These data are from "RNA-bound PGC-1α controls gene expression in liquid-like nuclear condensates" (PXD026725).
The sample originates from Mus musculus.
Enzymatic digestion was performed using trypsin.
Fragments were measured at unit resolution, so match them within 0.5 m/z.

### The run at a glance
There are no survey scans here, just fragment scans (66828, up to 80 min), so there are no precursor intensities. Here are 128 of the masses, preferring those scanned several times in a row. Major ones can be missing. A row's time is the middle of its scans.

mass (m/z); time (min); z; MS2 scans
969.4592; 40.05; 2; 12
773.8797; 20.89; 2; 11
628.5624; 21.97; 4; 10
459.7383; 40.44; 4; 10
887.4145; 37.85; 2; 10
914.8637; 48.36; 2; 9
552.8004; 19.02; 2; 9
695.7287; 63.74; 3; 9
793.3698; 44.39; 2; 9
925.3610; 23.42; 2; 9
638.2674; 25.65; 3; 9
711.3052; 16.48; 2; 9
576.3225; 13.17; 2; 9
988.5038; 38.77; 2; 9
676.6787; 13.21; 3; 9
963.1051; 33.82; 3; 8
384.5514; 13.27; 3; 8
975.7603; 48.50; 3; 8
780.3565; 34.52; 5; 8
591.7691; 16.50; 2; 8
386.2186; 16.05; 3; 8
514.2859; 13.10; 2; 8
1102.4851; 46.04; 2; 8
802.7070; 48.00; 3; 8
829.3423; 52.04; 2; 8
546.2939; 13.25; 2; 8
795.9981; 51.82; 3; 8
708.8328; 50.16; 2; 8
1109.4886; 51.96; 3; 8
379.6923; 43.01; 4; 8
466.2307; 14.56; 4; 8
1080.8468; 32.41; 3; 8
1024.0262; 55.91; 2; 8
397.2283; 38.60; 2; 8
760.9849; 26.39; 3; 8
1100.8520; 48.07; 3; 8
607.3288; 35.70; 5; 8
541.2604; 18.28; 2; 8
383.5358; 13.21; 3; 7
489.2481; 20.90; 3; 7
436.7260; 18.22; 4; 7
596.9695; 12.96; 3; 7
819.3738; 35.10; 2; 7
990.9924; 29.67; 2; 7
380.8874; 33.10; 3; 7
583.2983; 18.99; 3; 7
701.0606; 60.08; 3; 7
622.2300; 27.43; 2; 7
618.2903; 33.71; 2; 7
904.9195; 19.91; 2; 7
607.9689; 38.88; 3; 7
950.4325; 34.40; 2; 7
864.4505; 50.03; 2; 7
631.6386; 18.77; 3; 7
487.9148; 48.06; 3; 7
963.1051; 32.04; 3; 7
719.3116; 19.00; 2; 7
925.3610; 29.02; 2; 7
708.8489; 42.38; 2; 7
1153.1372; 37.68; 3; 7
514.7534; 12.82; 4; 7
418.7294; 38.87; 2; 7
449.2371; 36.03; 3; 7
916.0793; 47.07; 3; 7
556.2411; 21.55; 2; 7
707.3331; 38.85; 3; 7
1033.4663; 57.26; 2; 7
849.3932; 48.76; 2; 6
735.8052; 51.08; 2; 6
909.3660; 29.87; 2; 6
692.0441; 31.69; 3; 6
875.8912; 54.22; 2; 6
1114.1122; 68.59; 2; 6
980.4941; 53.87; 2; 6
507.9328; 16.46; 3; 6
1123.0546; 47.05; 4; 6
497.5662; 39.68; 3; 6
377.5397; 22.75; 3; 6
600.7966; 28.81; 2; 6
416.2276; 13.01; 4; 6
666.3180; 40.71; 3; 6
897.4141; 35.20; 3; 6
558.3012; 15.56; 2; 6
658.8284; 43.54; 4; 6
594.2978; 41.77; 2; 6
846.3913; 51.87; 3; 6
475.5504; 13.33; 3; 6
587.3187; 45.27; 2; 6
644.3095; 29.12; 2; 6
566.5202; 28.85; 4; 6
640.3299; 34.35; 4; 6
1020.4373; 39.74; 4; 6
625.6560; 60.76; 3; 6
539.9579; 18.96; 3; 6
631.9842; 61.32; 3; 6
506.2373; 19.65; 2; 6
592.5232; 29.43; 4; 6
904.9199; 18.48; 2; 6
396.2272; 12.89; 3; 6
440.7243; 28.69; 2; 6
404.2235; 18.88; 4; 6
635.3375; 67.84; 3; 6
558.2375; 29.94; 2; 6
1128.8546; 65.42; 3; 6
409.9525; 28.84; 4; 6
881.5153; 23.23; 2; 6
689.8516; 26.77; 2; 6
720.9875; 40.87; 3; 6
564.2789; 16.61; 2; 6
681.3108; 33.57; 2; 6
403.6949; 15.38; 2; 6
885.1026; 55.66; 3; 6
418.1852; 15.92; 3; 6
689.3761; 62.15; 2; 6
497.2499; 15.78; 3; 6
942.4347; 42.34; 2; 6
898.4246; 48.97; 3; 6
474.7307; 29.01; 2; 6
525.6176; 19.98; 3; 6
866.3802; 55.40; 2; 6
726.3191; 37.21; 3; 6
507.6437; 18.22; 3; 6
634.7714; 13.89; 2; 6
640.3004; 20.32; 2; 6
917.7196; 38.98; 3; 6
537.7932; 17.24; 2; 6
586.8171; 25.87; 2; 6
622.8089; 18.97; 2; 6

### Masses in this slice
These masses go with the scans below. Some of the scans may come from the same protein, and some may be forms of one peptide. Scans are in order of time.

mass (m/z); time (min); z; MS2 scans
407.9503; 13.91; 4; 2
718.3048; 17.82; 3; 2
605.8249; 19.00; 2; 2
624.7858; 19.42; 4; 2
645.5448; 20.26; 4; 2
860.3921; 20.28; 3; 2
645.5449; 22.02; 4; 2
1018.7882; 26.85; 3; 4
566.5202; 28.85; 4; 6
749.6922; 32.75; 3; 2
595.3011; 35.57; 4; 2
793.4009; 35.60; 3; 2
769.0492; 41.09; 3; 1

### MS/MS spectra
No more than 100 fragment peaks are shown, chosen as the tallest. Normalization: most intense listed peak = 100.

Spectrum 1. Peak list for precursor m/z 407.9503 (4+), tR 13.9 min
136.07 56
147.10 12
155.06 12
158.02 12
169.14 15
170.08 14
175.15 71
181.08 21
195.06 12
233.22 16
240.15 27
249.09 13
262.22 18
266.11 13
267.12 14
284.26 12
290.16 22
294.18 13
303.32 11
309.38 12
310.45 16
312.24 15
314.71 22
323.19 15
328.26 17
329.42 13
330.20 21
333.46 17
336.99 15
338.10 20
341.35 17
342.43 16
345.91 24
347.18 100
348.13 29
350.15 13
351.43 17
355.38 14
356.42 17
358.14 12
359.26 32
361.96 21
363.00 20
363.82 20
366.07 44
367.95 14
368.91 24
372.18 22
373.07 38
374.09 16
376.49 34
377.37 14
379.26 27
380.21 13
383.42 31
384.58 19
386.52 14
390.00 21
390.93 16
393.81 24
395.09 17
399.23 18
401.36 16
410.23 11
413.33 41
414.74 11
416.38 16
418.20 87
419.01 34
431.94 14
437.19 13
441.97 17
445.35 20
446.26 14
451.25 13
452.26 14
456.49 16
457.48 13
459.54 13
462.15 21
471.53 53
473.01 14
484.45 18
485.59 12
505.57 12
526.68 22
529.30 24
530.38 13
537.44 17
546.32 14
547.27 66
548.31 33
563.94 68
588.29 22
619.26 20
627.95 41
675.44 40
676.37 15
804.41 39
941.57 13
Best hit: NM(ox)LKGQHEKEAGDR [near certain]
From: PC4 and SFRS1-interacting protein (Psip1, Q99JF8)
Fragment annotation: 347.18 [y3]; 418.20 [y4]; 175.15 [y1]; 563.94 [y10^2+]; 547.27 [y5]; 471.53 [y8^2+]; 413.33 [b7^2+]; 627.95 [y11^2+]; 675.44 [y6]; 804.41 [y7]; 419.01 [y4 iso1]; 376.49 [y10^3+]; 529.30 [y5-H2O]; 290.16 [y2]; 330.20 [y3-NH3]; 676.37 [y6 iso1]; 941.57 [y8]; 358.14 [b3-NH3]

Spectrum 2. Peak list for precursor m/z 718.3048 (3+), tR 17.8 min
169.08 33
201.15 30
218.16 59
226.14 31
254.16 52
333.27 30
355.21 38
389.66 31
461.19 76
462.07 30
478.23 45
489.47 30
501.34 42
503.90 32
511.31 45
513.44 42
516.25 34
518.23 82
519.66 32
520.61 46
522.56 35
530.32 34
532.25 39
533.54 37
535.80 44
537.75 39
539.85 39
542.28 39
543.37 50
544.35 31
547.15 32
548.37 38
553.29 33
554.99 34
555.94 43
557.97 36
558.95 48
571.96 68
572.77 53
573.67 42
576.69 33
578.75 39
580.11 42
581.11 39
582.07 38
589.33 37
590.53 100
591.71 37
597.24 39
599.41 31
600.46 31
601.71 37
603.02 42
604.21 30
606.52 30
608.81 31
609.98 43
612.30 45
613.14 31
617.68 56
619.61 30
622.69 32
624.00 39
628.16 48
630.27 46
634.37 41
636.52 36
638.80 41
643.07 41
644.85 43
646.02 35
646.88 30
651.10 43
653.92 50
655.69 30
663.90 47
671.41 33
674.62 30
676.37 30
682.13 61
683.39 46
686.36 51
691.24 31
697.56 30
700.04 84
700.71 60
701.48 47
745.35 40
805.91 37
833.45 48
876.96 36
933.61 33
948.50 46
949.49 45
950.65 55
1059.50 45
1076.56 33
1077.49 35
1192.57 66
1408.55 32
Best hit: PGVTSTSDSEDEDDQEGEKK [near certain]
From: PC4 and SFRS1-interacting protein (Psip1, Q99JF8)
Fragment annotation: 461.19 [y4]; 1192.57 [y10]; 950.65 [y17^2+]; 254.16 [b3]; 543.37 [b6]; 833.45 [y7]; 948.50 [y8]; 630.27 [b7]; 745.35 [b8]; 355.21 [b4]; 805.91 [y14^2+]; 1077.49 [y9]; 1076.56 [b11]; 1408.55 [y12]; 226.14 [a3]; 462.07 [y4 iso1]

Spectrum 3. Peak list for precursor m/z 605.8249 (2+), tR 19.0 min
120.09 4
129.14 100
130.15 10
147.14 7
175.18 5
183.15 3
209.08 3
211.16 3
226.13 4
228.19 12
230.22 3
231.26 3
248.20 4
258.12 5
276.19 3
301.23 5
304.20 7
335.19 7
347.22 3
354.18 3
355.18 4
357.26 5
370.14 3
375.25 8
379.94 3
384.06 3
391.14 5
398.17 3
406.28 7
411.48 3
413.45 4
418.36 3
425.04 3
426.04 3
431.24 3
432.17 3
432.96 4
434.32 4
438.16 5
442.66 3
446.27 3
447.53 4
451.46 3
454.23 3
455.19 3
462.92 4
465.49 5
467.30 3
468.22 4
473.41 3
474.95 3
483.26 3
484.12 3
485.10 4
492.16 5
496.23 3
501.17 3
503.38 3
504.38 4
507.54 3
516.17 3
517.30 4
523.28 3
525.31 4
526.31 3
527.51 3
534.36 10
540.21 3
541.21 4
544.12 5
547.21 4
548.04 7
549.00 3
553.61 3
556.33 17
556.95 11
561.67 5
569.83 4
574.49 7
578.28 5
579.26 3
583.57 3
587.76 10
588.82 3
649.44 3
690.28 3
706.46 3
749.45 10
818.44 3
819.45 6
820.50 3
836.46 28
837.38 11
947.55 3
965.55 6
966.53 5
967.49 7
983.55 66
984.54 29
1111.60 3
Best hit: VKFSSQQASTK [near certain]
From: PC4 and SFRS1-interacting protein (Psip1, Q99JF8)
Fragment annotation: 129.14 [y1-H2O]; 983.55 [y9]; 984.54 [y9 iso1]; 836.46 [y8]; 556.33 [y10^2+]; 228.19 [b2]; 837.38 [y8 iso1]; 749.45 [y7]; 534.36 [y5]; 375.25 [b3]; 406.28 [y4]; 335.19 [y3]; 147.14 [y1]; 819.45 [y8-NH3]; 965.55 [y9-H2O]; 357.26 [b3-H2O]; 248.20 [y2]; 120.09 [F immonium]; 517.30 [y5-NH3]; 434.32 [a4]; 1111.60 [y10]; 230.22 [y2-H2O]; 211.16 [b2-NH3]; 820.50 [y8-NH3 iso1]; 347.22 [a3]; 818.44 [y8-H2O]

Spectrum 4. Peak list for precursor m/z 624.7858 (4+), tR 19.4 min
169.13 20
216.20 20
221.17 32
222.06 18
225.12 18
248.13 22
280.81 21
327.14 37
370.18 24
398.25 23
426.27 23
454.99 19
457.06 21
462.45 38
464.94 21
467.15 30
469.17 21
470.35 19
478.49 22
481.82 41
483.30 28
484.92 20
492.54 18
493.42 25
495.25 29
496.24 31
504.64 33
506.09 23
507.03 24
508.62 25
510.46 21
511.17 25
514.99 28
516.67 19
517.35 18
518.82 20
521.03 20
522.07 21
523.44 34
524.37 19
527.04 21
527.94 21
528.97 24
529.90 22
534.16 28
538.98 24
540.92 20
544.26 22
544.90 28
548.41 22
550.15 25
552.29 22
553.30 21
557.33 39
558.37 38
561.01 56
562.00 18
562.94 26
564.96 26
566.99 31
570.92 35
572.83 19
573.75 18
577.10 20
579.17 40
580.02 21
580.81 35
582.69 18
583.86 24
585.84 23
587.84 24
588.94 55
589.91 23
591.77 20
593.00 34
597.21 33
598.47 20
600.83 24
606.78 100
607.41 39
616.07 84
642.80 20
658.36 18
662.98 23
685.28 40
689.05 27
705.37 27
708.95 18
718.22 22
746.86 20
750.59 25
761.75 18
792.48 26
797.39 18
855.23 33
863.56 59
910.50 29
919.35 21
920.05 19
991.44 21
Best hit: ETNVSKEDTDQEEKASNEDVTK [near certain]
From: PC4 and SFRS1-interacting protein (Psip1, Q99JF8)
Fragment annotation: 863.56 [y8]; 685.28 [y18^3+]; 462.45 [y4]; 327.14 [b3-H2O]; 855.23 [y15^2+]; 496.24 [y9^2+]; 705.37 [y6]; 792.48 [y7]; 248.13 [y2]; 991.44 [y9]; 919.35 [y16^2+]; 746.86 [y13^2+]; 797.39 [y14^2+]

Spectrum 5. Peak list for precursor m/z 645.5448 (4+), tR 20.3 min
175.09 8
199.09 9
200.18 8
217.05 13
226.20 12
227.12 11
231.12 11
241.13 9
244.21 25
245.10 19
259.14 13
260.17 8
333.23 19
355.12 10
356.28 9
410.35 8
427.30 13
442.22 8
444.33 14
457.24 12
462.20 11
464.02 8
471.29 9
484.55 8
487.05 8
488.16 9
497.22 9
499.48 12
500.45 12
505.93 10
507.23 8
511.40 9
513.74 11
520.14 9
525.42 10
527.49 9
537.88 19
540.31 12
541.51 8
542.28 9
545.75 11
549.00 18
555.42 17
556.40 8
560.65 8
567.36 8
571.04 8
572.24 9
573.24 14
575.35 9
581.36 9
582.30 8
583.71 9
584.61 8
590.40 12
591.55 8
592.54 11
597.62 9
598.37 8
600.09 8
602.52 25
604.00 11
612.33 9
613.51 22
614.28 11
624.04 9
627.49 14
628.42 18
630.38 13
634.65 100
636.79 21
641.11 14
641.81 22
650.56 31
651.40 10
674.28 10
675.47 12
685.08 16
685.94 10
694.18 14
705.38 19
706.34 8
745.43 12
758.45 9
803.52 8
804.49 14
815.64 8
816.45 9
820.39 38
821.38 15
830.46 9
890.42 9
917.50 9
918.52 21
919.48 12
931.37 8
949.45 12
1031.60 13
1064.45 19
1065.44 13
Best hit: KNLAKPGVTSTSDSEDEDDQEGEK [near certain]
From: PC4 and SFRS1-interacting protein (Psip1, Q99JF8)
Fragment annotation: 820.39 [y7]; 650.56 [b13^2+]; 1064.45 [y9]; 333.23 [y3]; 705.38 [y6]; 555.42 [b5]; 821.38 [y7 iso1]; 694.18 [b14^2+]; 259.14 [y2-NH3]; 427.30 [b4]; 1065.44 [y9 iso1]; 226.20 [b2-NH3]; 590.40 [y5]; 949.45 [y8]; 462.20 [y4]; 758.45 [b15^2+]; 556.40 [b5 iso1]; 706.34 [y6 iso1]; 931.37 [y8-H2O]

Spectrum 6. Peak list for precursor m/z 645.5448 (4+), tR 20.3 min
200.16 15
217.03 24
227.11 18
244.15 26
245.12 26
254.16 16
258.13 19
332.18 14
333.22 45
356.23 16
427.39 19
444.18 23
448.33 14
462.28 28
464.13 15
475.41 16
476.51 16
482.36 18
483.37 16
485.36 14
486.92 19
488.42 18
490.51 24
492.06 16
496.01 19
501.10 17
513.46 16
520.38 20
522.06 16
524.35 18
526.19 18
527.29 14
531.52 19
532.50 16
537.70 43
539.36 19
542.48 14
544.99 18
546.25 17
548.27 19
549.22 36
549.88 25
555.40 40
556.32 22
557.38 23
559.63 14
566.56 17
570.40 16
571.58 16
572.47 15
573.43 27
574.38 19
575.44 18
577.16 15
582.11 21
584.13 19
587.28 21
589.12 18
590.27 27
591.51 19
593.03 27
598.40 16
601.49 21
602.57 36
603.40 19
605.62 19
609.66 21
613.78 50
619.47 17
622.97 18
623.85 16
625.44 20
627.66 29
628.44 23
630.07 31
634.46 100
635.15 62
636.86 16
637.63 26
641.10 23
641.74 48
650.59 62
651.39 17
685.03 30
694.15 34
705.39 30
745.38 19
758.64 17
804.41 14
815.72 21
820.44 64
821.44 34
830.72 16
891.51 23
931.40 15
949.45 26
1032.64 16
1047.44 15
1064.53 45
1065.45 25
The same precursor as scan 5 and at about the same time. The peaks in common include that scan's b15^2+, y3, y4, y5, y6, y7, y8 and y9.
Best hit: KNLAKPGVTSTSDSEDEDDQEGEK [near certain]
From: PC4 and SFRS1-interacting protein (Psip1, Q99JF8)
Fragment annotation: 634.46 [b6-H2O]; 820.44 [y7]; 650.59 [b13^2+]; 1064.53 [y9]; 333.22 [y3]; 555.40 [b5]; 694.15 [b14^2+]; 821.44 [y7 iso1]; 685.03 [b14-H2O^2+]; 705.39 [y6]; 462.28 [y4]; 590.27 [y5]; 593.03 [b12^2+]; 949.45 [y8]; 1065.45 [y9 iso1]; 427.39 [b4]; 758.64 [b15^2+]; 356.23 [b3]; 931.40 [y8-H2O]; 1047.44 [y9-NH3]

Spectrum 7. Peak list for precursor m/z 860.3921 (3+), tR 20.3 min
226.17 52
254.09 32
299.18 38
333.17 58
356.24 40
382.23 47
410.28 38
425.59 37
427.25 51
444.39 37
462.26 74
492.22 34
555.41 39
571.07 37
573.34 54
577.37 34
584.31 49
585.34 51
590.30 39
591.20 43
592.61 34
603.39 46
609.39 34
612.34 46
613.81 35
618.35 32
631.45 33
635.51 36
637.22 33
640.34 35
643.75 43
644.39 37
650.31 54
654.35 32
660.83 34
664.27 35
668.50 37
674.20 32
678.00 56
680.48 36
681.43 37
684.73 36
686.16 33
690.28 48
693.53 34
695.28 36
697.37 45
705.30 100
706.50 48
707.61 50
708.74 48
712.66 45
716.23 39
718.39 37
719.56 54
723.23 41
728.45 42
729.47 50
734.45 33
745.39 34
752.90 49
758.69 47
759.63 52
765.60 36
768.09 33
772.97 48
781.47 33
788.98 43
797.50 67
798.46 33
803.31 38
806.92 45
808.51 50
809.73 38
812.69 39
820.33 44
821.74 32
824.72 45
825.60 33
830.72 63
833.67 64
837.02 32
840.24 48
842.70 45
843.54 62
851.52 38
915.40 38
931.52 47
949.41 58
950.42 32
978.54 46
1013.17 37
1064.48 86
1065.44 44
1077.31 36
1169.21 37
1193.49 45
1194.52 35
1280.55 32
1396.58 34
The same neutral mass as scan 5, at another charge and at about the same time. Recurring here: scan 5's b15^2+, y3, y4, y5, y6, y7, y8 and y9.
Best hit: KNLAKPGVTSTSDSEDEDDQEGEK [near certain]
From: PC4 and SFRS1-interacting protein (Psip1, Q99JF8)
Fragment annotation: 705.30 [y6]; 1064.48 [y9]; 462.26 [y4]; 333.17 [y3]; 949.41 [y8]; 650.31 [b13^2+]; 427.25 [b4]; 808.51 [b8]; 706.50 [y6 iso1]; 758.69 [b15^2+]; 1193.49 [y10]; 820.33 [y7]; 1065.44 [y9 iso1]; 356.24 [b3]; 555.41 [b5]; 590.30 [y5]; 1169.21 [y22^2+]; 1013.17 [y19^2+]; 1194.52 [y10 iso1]; 950.42 [y8 iso1]; 1280.55 [y11]

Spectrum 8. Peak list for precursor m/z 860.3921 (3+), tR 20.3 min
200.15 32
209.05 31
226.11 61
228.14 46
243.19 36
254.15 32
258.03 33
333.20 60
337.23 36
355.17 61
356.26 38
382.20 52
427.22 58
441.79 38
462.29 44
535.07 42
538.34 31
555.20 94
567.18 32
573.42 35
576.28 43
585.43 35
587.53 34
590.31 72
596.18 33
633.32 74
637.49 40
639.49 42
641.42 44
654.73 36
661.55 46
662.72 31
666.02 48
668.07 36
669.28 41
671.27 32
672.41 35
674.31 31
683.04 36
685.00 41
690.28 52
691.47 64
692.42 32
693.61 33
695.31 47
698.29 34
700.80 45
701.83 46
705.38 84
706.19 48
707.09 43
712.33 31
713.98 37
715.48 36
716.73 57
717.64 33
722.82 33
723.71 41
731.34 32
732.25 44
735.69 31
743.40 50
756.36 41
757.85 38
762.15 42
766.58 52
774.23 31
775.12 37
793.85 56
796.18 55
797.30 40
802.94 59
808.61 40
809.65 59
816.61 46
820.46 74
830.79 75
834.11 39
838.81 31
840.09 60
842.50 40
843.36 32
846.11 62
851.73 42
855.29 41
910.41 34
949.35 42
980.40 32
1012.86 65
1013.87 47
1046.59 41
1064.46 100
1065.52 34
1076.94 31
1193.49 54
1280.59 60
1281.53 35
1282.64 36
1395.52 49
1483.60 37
The same precursor as scan 7 and at about the same time. The peaks in common include that scan's y5, y6, y7, y8, y9, y10, y11 and y19^2+.
Best hit: KNLAKPGVTSTSDSEDEDDQEGEK [near certain]
From: PC4 and SFRS1-interacting protein (Psip1, Q99JF8)
Fragment annotation: 1064.46 [y9]; 705.38 [y6]; 820.46 [y7]; 590.31 [y5]; 1012.86 [y19^2+]; 333.20 [y3]; 1280.59 [y11]; 427.22 [b4]; 1193.49 [y10]; 1395.52 [y12]; 706.19 [y6 iso1]; 462.29 [y4]; 949.35 [y8]; 808.61 [b8]; 243.19 [b2]; 1281.53 [y11 iso1]; 1065.52 [y9 iso1]; 698.29 [y12^2+]; 1076.94 [y20^2+]

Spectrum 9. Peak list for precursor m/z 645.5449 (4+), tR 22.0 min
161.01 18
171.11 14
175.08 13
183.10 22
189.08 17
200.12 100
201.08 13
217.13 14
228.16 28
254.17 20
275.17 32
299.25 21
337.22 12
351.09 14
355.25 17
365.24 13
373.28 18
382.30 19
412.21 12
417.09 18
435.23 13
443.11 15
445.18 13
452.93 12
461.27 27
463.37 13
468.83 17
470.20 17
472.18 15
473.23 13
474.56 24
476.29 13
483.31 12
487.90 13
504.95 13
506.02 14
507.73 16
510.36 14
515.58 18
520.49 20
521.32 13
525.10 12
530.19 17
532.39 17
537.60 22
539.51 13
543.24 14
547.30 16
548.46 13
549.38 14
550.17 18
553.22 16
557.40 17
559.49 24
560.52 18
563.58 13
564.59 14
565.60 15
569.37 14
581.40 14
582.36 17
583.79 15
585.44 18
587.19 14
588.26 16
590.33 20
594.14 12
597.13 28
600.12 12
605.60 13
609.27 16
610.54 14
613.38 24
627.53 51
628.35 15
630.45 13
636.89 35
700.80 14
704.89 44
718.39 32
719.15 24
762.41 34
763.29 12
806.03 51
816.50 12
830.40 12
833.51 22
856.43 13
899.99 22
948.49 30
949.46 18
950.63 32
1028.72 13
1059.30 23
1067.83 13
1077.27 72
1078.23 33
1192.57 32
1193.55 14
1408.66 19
Against scan 2, the neutral mass is about 426.26 Da heavier. Recurring here: that scan's y4, y7, y8, y10, y12, y14^2+ and y17^2+.
Best hit: NLAKPGVTSTSDSEDEDDQEGEKK [near certain]
From: PC4 and SFRS1-interacting protein (Psip1, Q99JF8)
Fragment annotation: 200.12 [a2]; 1077.27 [y20^2+]; 806.03 [y14^2+]; 704.89 [y12^2+]; 762.41 [y13^2+]; 718.39 [y6]; 950.63 [y17^2+]; 275.17 [y2]; 1192.57 [y10]; 948.49 [y8]; 228.16 [b2]; 461.27 [y4]; 833.51 [y7]; 899.99 [y16^2+]; 299.25 [b3]; 590.33 [y5]; 1408.66 [y12]; 949.46 [y8 iso1]; 1193.55 [y10 iso1]; 581.40 [b6]; 1028.72 [y19^2+]; 856.43 [y15^2+]; 816.50 [b16^2+]

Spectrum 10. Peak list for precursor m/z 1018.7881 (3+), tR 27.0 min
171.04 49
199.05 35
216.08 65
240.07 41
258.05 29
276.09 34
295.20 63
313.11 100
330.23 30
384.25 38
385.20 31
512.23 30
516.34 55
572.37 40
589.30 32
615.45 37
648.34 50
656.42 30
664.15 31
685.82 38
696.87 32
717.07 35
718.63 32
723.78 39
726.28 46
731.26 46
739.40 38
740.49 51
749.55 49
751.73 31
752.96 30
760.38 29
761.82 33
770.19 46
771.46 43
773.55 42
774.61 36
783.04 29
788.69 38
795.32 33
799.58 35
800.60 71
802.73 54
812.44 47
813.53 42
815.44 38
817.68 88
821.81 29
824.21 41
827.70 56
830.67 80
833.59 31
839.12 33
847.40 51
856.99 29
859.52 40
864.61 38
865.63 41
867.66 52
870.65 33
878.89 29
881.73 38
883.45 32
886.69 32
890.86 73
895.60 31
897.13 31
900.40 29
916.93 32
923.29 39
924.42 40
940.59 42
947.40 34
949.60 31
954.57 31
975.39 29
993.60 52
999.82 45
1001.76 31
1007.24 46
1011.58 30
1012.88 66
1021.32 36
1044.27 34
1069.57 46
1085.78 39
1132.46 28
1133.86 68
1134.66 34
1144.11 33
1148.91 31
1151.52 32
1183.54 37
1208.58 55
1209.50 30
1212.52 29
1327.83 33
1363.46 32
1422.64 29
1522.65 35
Best hit: QSNASSDVEVEEKETNVSKEDTDQEEK [near certain]
From: PC4 and SFRS1-interacting protein (Psip1, Q99JF8)
Fragment annotation: 817.68 [b15^2+]; 890.86 [y15^2+]; 1133.86 [y19^2+]; 1012.88 [parent-H2O^3+]; 216.08 [b2]; 827.70 [y21^3+]; 1208.58 [y10]; 993.60 [y8]; 648.34 [y5]; 749.55 [y6]; 864.61 [y7]; 1183.54 [y20^2+]; 1522.65 [y13]; 276.09 [y2]; 947.40 [y25^3+]; 761.82 [y13^2+]; 1327.83 [y23^2+]; 1363.46 [y24^2+]; 330.23 [b3]; 1209.50 [y10 iso1]; 900.40 [b9-H2O]; 821.81 [y21-H2O^3+ or y21-NH3^3+]; 975.39 [y8-H2O]

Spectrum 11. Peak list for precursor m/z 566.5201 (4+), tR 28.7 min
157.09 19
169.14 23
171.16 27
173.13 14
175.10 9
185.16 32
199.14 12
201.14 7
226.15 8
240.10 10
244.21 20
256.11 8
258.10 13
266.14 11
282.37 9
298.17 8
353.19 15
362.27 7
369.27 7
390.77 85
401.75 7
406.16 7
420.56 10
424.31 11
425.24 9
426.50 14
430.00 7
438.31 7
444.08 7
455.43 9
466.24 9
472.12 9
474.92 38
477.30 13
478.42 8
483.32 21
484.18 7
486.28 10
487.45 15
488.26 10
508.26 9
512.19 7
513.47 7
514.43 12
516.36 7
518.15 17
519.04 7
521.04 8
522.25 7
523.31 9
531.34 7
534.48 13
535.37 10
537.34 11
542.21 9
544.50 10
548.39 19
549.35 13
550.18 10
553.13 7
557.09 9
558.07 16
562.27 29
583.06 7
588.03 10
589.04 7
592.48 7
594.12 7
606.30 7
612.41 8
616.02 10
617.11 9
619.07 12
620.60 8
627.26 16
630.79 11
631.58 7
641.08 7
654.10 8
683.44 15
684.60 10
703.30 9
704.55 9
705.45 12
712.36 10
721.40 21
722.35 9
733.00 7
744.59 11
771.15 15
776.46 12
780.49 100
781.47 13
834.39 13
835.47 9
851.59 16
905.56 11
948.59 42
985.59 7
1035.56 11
Best hit: VVKQPC(cam)PSDGDM(ox)VIDEDKSK [near certain]
From: PC4 and SFRS1-interacting protein (Psip1, Q99JF8)
Fragment annotation: 562.27 [parent-H2O^4+]; 171.16 [a2]; 721.40 [y6]; 834.39 [y7]; 477.30 [y4]; 776.46 [y14^2+]; 199.14 [b2]; 712.36 [b6]; 455.43 [b4]; 722.35 [y6 iso1]; 703.30 [y6-H2O]; 835.47 [y7 iso1]; 362.27 [y3]; 438.31 [b4-NH3]; 606.30 [y5]; 592.48 [b11^2+]

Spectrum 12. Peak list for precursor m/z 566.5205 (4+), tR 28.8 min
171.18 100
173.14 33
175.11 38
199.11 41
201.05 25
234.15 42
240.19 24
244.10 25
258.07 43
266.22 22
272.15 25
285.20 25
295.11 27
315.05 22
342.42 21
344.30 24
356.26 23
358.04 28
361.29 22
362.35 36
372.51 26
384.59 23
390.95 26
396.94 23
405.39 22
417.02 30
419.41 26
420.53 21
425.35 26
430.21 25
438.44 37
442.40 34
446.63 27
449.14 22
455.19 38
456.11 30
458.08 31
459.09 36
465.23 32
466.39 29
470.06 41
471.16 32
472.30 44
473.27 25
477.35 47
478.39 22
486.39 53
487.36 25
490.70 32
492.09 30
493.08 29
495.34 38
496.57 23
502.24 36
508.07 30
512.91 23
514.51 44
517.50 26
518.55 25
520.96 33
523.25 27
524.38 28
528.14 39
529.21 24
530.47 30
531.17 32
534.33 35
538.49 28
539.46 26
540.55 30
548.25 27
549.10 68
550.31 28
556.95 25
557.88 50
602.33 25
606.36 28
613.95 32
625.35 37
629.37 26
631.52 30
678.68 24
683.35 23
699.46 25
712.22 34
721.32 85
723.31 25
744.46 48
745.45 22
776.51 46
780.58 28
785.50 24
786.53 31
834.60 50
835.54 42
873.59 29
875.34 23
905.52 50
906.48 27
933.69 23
Same precursor as scan 11 and at about the same time. Recurring here: that scan's b2, b4, y3, y4, y5, y6, y7 and y14^2+.
Best hit: VVKQPC(cam)PSDGDM(ox)VIDEDKSK [near certain]
From: PC4 and SFRS1-interacting protein (Psip1, Q99JF8)
Fragment annotation: 171.18 [a2]; 721.32 [y6]; 834.60 [y7]; 477.35 [y4]; 776.51 [y14^2+]; 234.15 [y2]; 199.11 [b2]; 455.19 [b4]; 362.35 [y3]; 606.36 [y5]; 933.69 [y8]; 405.39 [b7^2+]

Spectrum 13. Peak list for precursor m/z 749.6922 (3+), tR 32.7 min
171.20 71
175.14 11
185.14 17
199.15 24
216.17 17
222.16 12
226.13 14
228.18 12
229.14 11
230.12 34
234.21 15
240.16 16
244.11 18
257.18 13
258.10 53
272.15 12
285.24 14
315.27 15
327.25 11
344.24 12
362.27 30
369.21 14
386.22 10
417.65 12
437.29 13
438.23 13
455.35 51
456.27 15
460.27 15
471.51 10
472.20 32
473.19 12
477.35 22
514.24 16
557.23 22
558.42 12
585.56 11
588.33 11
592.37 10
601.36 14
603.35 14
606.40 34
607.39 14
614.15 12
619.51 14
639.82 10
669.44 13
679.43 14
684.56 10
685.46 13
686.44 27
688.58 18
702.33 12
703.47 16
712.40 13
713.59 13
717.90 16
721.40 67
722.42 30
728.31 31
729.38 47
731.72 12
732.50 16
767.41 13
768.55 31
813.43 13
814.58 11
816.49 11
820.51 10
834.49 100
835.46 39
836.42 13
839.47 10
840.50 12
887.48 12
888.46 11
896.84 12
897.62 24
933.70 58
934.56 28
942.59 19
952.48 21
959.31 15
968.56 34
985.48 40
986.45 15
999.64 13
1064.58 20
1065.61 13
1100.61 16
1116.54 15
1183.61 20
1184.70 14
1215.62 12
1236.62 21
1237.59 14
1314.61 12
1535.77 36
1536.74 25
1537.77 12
Relative to scan 11, the neutral mass is about 16.00 Da lighter. Shared peaks include that scan's b4, b6, b11^2+, y3, y4, y5, y6 and y7. Moved by the same mass, divided by the ion's charge: that scan's y14^2+ to 768.55.
Best hit: VVKQPC(cam)PSDGDMVIDEDKSK [near certain]
From: PC4 and SFRS1-interacting protein (Psip1, Q99JF8)
Fragment annotation: 834.49 [y7]; 171.20 [a2]; 721.40 [y6]; 933.70 [y8]; 455.35 [b4]; 835.46 [y7 iso1]; 1535.77 [y14]; 606.40 [y5]; 768.55 [y14^2+]; 722.42 [y6 iso1]; 362.27 [y3]; 934.56 [y8 iso1]; 1536.74 [y14 iso1]; 199.15 [b2]; 477.35 [y4]; 1236.62 [y11]; 1064.58 [y9]; 1183.61 [b11]; 216.17 [y2-H2O]; 234.21 [y2]; 460.27 [y4-NH3]; 456.27 [b4 iso1]; 1184.70 [b11 iso1]; 607.39 [y5 iso1]; 1237.59 [y11 iso1]; 1065.61 [y9 iso1]; 712.40 [b6]; 228.18 [b4^2+]; 1314.61 [b12]; 327.25 [b3]; 816.49 [y7-H2O]; 588.33 [y5-H2O]; 592.37 [b11^2+]

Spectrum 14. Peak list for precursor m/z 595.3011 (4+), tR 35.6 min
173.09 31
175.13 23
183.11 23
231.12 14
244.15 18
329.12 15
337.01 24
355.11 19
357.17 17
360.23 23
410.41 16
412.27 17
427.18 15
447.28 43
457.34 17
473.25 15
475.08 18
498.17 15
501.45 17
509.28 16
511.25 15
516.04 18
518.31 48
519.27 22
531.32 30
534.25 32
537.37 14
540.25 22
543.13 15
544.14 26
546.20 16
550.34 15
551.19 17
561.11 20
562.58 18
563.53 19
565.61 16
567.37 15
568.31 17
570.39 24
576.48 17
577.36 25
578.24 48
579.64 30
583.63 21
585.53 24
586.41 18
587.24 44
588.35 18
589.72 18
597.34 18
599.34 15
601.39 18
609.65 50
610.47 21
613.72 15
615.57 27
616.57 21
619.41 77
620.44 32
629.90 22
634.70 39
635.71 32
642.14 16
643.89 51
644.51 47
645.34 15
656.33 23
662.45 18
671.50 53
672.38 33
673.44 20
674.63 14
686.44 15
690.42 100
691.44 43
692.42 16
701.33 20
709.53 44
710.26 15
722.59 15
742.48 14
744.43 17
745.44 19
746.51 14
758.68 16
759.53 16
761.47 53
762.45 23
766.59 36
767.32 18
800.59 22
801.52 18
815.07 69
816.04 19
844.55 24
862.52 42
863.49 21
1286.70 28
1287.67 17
Best hit: KAEKQVDTEEAGMVTAATASNVK [near certain]
From: PC4 and SFRS1-interacting protein (Psip1, Q99JF8)
Fragment annotation: 690.42 [y7]; 619.41 [y6]; 761.47 [y8]; 643.89 [b12^2+]; 518.31 [y5]; 709.53 [b13^2+]; 447.28 [y4]; 691.44 [y7 iso1]; 862.52 [y9]; 620.44 [y6 iso1]; 1286.70 [b12]; 615.57 [b11^2+]; 762.45 [y8 iso1]; 360.23 [y3]; 519.27 [y5 iso1]; 800.59 [b15-H2O^2+]; 863.49 [y9 iso1]; 601.39 [y6-H2O]; 568.31 [b5-NH3]; 744.43 [y8-NH3]; 1287.67 [b12 iso1]; 457.34 [b4]; 567.37 [b5-H2O]

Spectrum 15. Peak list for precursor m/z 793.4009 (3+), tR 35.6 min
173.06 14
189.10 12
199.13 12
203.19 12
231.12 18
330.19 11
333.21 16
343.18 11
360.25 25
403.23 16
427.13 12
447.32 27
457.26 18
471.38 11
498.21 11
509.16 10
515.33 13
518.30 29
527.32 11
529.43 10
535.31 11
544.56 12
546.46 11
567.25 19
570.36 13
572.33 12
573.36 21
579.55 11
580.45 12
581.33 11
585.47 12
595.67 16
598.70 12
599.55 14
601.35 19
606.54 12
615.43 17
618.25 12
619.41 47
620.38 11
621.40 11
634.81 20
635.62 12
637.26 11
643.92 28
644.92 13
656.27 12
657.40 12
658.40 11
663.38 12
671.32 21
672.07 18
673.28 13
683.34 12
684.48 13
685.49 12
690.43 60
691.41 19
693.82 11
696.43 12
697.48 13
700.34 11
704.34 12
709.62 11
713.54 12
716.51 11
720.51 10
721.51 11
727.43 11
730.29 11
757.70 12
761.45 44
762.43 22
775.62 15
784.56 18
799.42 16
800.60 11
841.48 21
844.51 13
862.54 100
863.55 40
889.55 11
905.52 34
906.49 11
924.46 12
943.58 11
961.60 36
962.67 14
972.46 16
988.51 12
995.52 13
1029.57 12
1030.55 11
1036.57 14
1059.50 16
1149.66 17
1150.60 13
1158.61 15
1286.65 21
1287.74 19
The same neutral mass as scan 14, at another charge and at about the same time. The peaks in common include that scan's b13^2+, y3, y4, y5, y6, y7, y8 and y9.
Best hit: KAEKQVDTEEAGMVTAATASNVK [near certain]
From: PC4 and SFRS1-interacting protein (Psip1, Q99JF8)
Fragment annotation: 862.54 [y9]; 690.43 [y7]; 619.41 [y6]; 761.45 [y8]; 863.55 [y9 iso1]; 961.60 [y10]; 518.30 [y5]; 643.92 [b12^2+]; 447.32 [y4]; 360.25 [y3]; 762.43 [y8 iso1]; 1286.65 [b12]; 1287.74 [b12 iso1]; 601.35 [y6-H2O]; 691.41 [y7 iso1]; 457.26 [b4]; 615.43 [b11^2+]; 1149.66 [y12]; 799.42 [b7]; 1158.61 [b10]; 962.67 [y10 iso1]; 844.51 [y9-H2O]; 515.33 [b9^2+]; 684.48 [b6]; 1150.60 [y12 iso1]; 585.47 [b5]; 1029.57 [b9]; 943.58 [y10-H2O]; 709.62 [b13^2+]; 620.38 [y6 iso1]

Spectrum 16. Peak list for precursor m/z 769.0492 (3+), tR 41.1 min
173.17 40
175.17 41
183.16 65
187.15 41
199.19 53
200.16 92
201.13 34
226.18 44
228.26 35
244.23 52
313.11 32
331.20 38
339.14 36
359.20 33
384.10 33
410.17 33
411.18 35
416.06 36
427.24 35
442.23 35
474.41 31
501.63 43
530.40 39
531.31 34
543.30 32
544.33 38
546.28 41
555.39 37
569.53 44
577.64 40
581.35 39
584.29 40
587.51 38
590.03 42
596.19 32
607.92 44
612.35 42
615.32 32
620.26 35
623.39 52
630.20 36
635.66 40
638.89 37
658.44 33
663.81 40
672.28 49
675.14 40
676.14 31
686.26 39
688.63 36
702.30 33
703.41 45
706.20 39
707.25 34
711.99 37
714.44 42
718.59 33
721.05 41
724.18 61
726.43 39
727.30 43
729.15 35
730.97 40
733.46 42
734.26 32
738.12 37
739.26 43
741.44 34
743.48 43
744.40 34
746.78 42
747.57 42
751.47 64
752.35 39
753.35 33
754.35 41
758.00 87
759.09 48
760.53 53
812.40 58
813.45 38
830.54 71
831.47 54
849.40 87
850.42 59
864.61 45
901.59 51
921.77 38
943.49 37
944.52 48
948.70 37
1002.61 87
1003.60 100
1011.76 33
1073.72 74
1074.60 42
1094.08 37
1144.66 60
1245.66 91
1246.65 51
Best hit: QVDTEEAGMVTAATASNVKASPK [near certain]
From: PC4 and SFRS1-interacting protein (Psip1, Q99JF8)
Fragment annotation: 200.16 [a2]; 1245.66 [y13]; 1002.61 [y10]; 1073.72 [y11]; 830.54 [y8]; 1144.66 [y12]; 244.23 [y2]; 623.39 [y13^2+]; 901.59 [y9]; 1246.65 [y13 iso1]; 226.18 [y2-H2O]; 743.48 [y7]; 1074.60 [y11 iso1]; 581.35 [b11^2+]; 530.40 [y5]; 331.20 [y3]; 228.26 [b2]; 702.30 [b6]

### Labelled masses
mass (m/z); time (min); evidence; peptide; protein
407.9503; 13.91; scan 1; NM(ox)LKGQHEKEAGDR; Psip1
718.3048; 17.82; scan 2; PGVTSTSDSEDEDDQEGEKK; Psip1
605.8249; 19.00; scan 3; VKFSSQQASTK; Psip1
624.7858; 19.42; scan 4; ETNVSKEDTDQEEKASNEDVTK; Psip1
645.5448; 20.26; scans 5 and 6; KNLAKPGVTSTSDSEDEDDQEGEK; Psip1
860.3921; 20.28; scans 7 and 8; KNLAKPGVTSTSDSEDEDDQEGEK; Psip1
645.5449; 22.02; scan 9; NLAKPGVTSTSDSEDEDDQEGEKK; Psip1
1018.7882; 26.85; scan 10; QSNASSDVEVEEKETNVSKEDTDQEEK; Psip1
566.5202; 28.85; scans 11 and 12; VVKQPC(cam)PSDGDM(ox)VIDEDKSK; Psip1
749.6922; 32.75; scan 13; VVKQPC(cam)PSDGDMVIDEDKSK; Psip1
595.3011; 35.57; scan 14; KAEKQVDTEEAGMVTAATASNVK; Psip1
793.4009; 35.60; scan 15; KAEKQVDTEEAGMVTAATASNVK; Psip1
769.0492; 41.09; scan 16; QVDTEEAGMVTAATASNVKASPK; Psip1

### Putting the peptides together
- Scans 1, 2, 3, 4, 5, 6, 7, 8, 9, 10, 11, 12, 13, 14, 15 and 16: 10 peptides of PC4 and SFRS1-interacting protein (Psip1, Q99JF8). These scans cover residues 90-135, 152-178, 198-217, 261-285 and 299-312 of its 528 residues.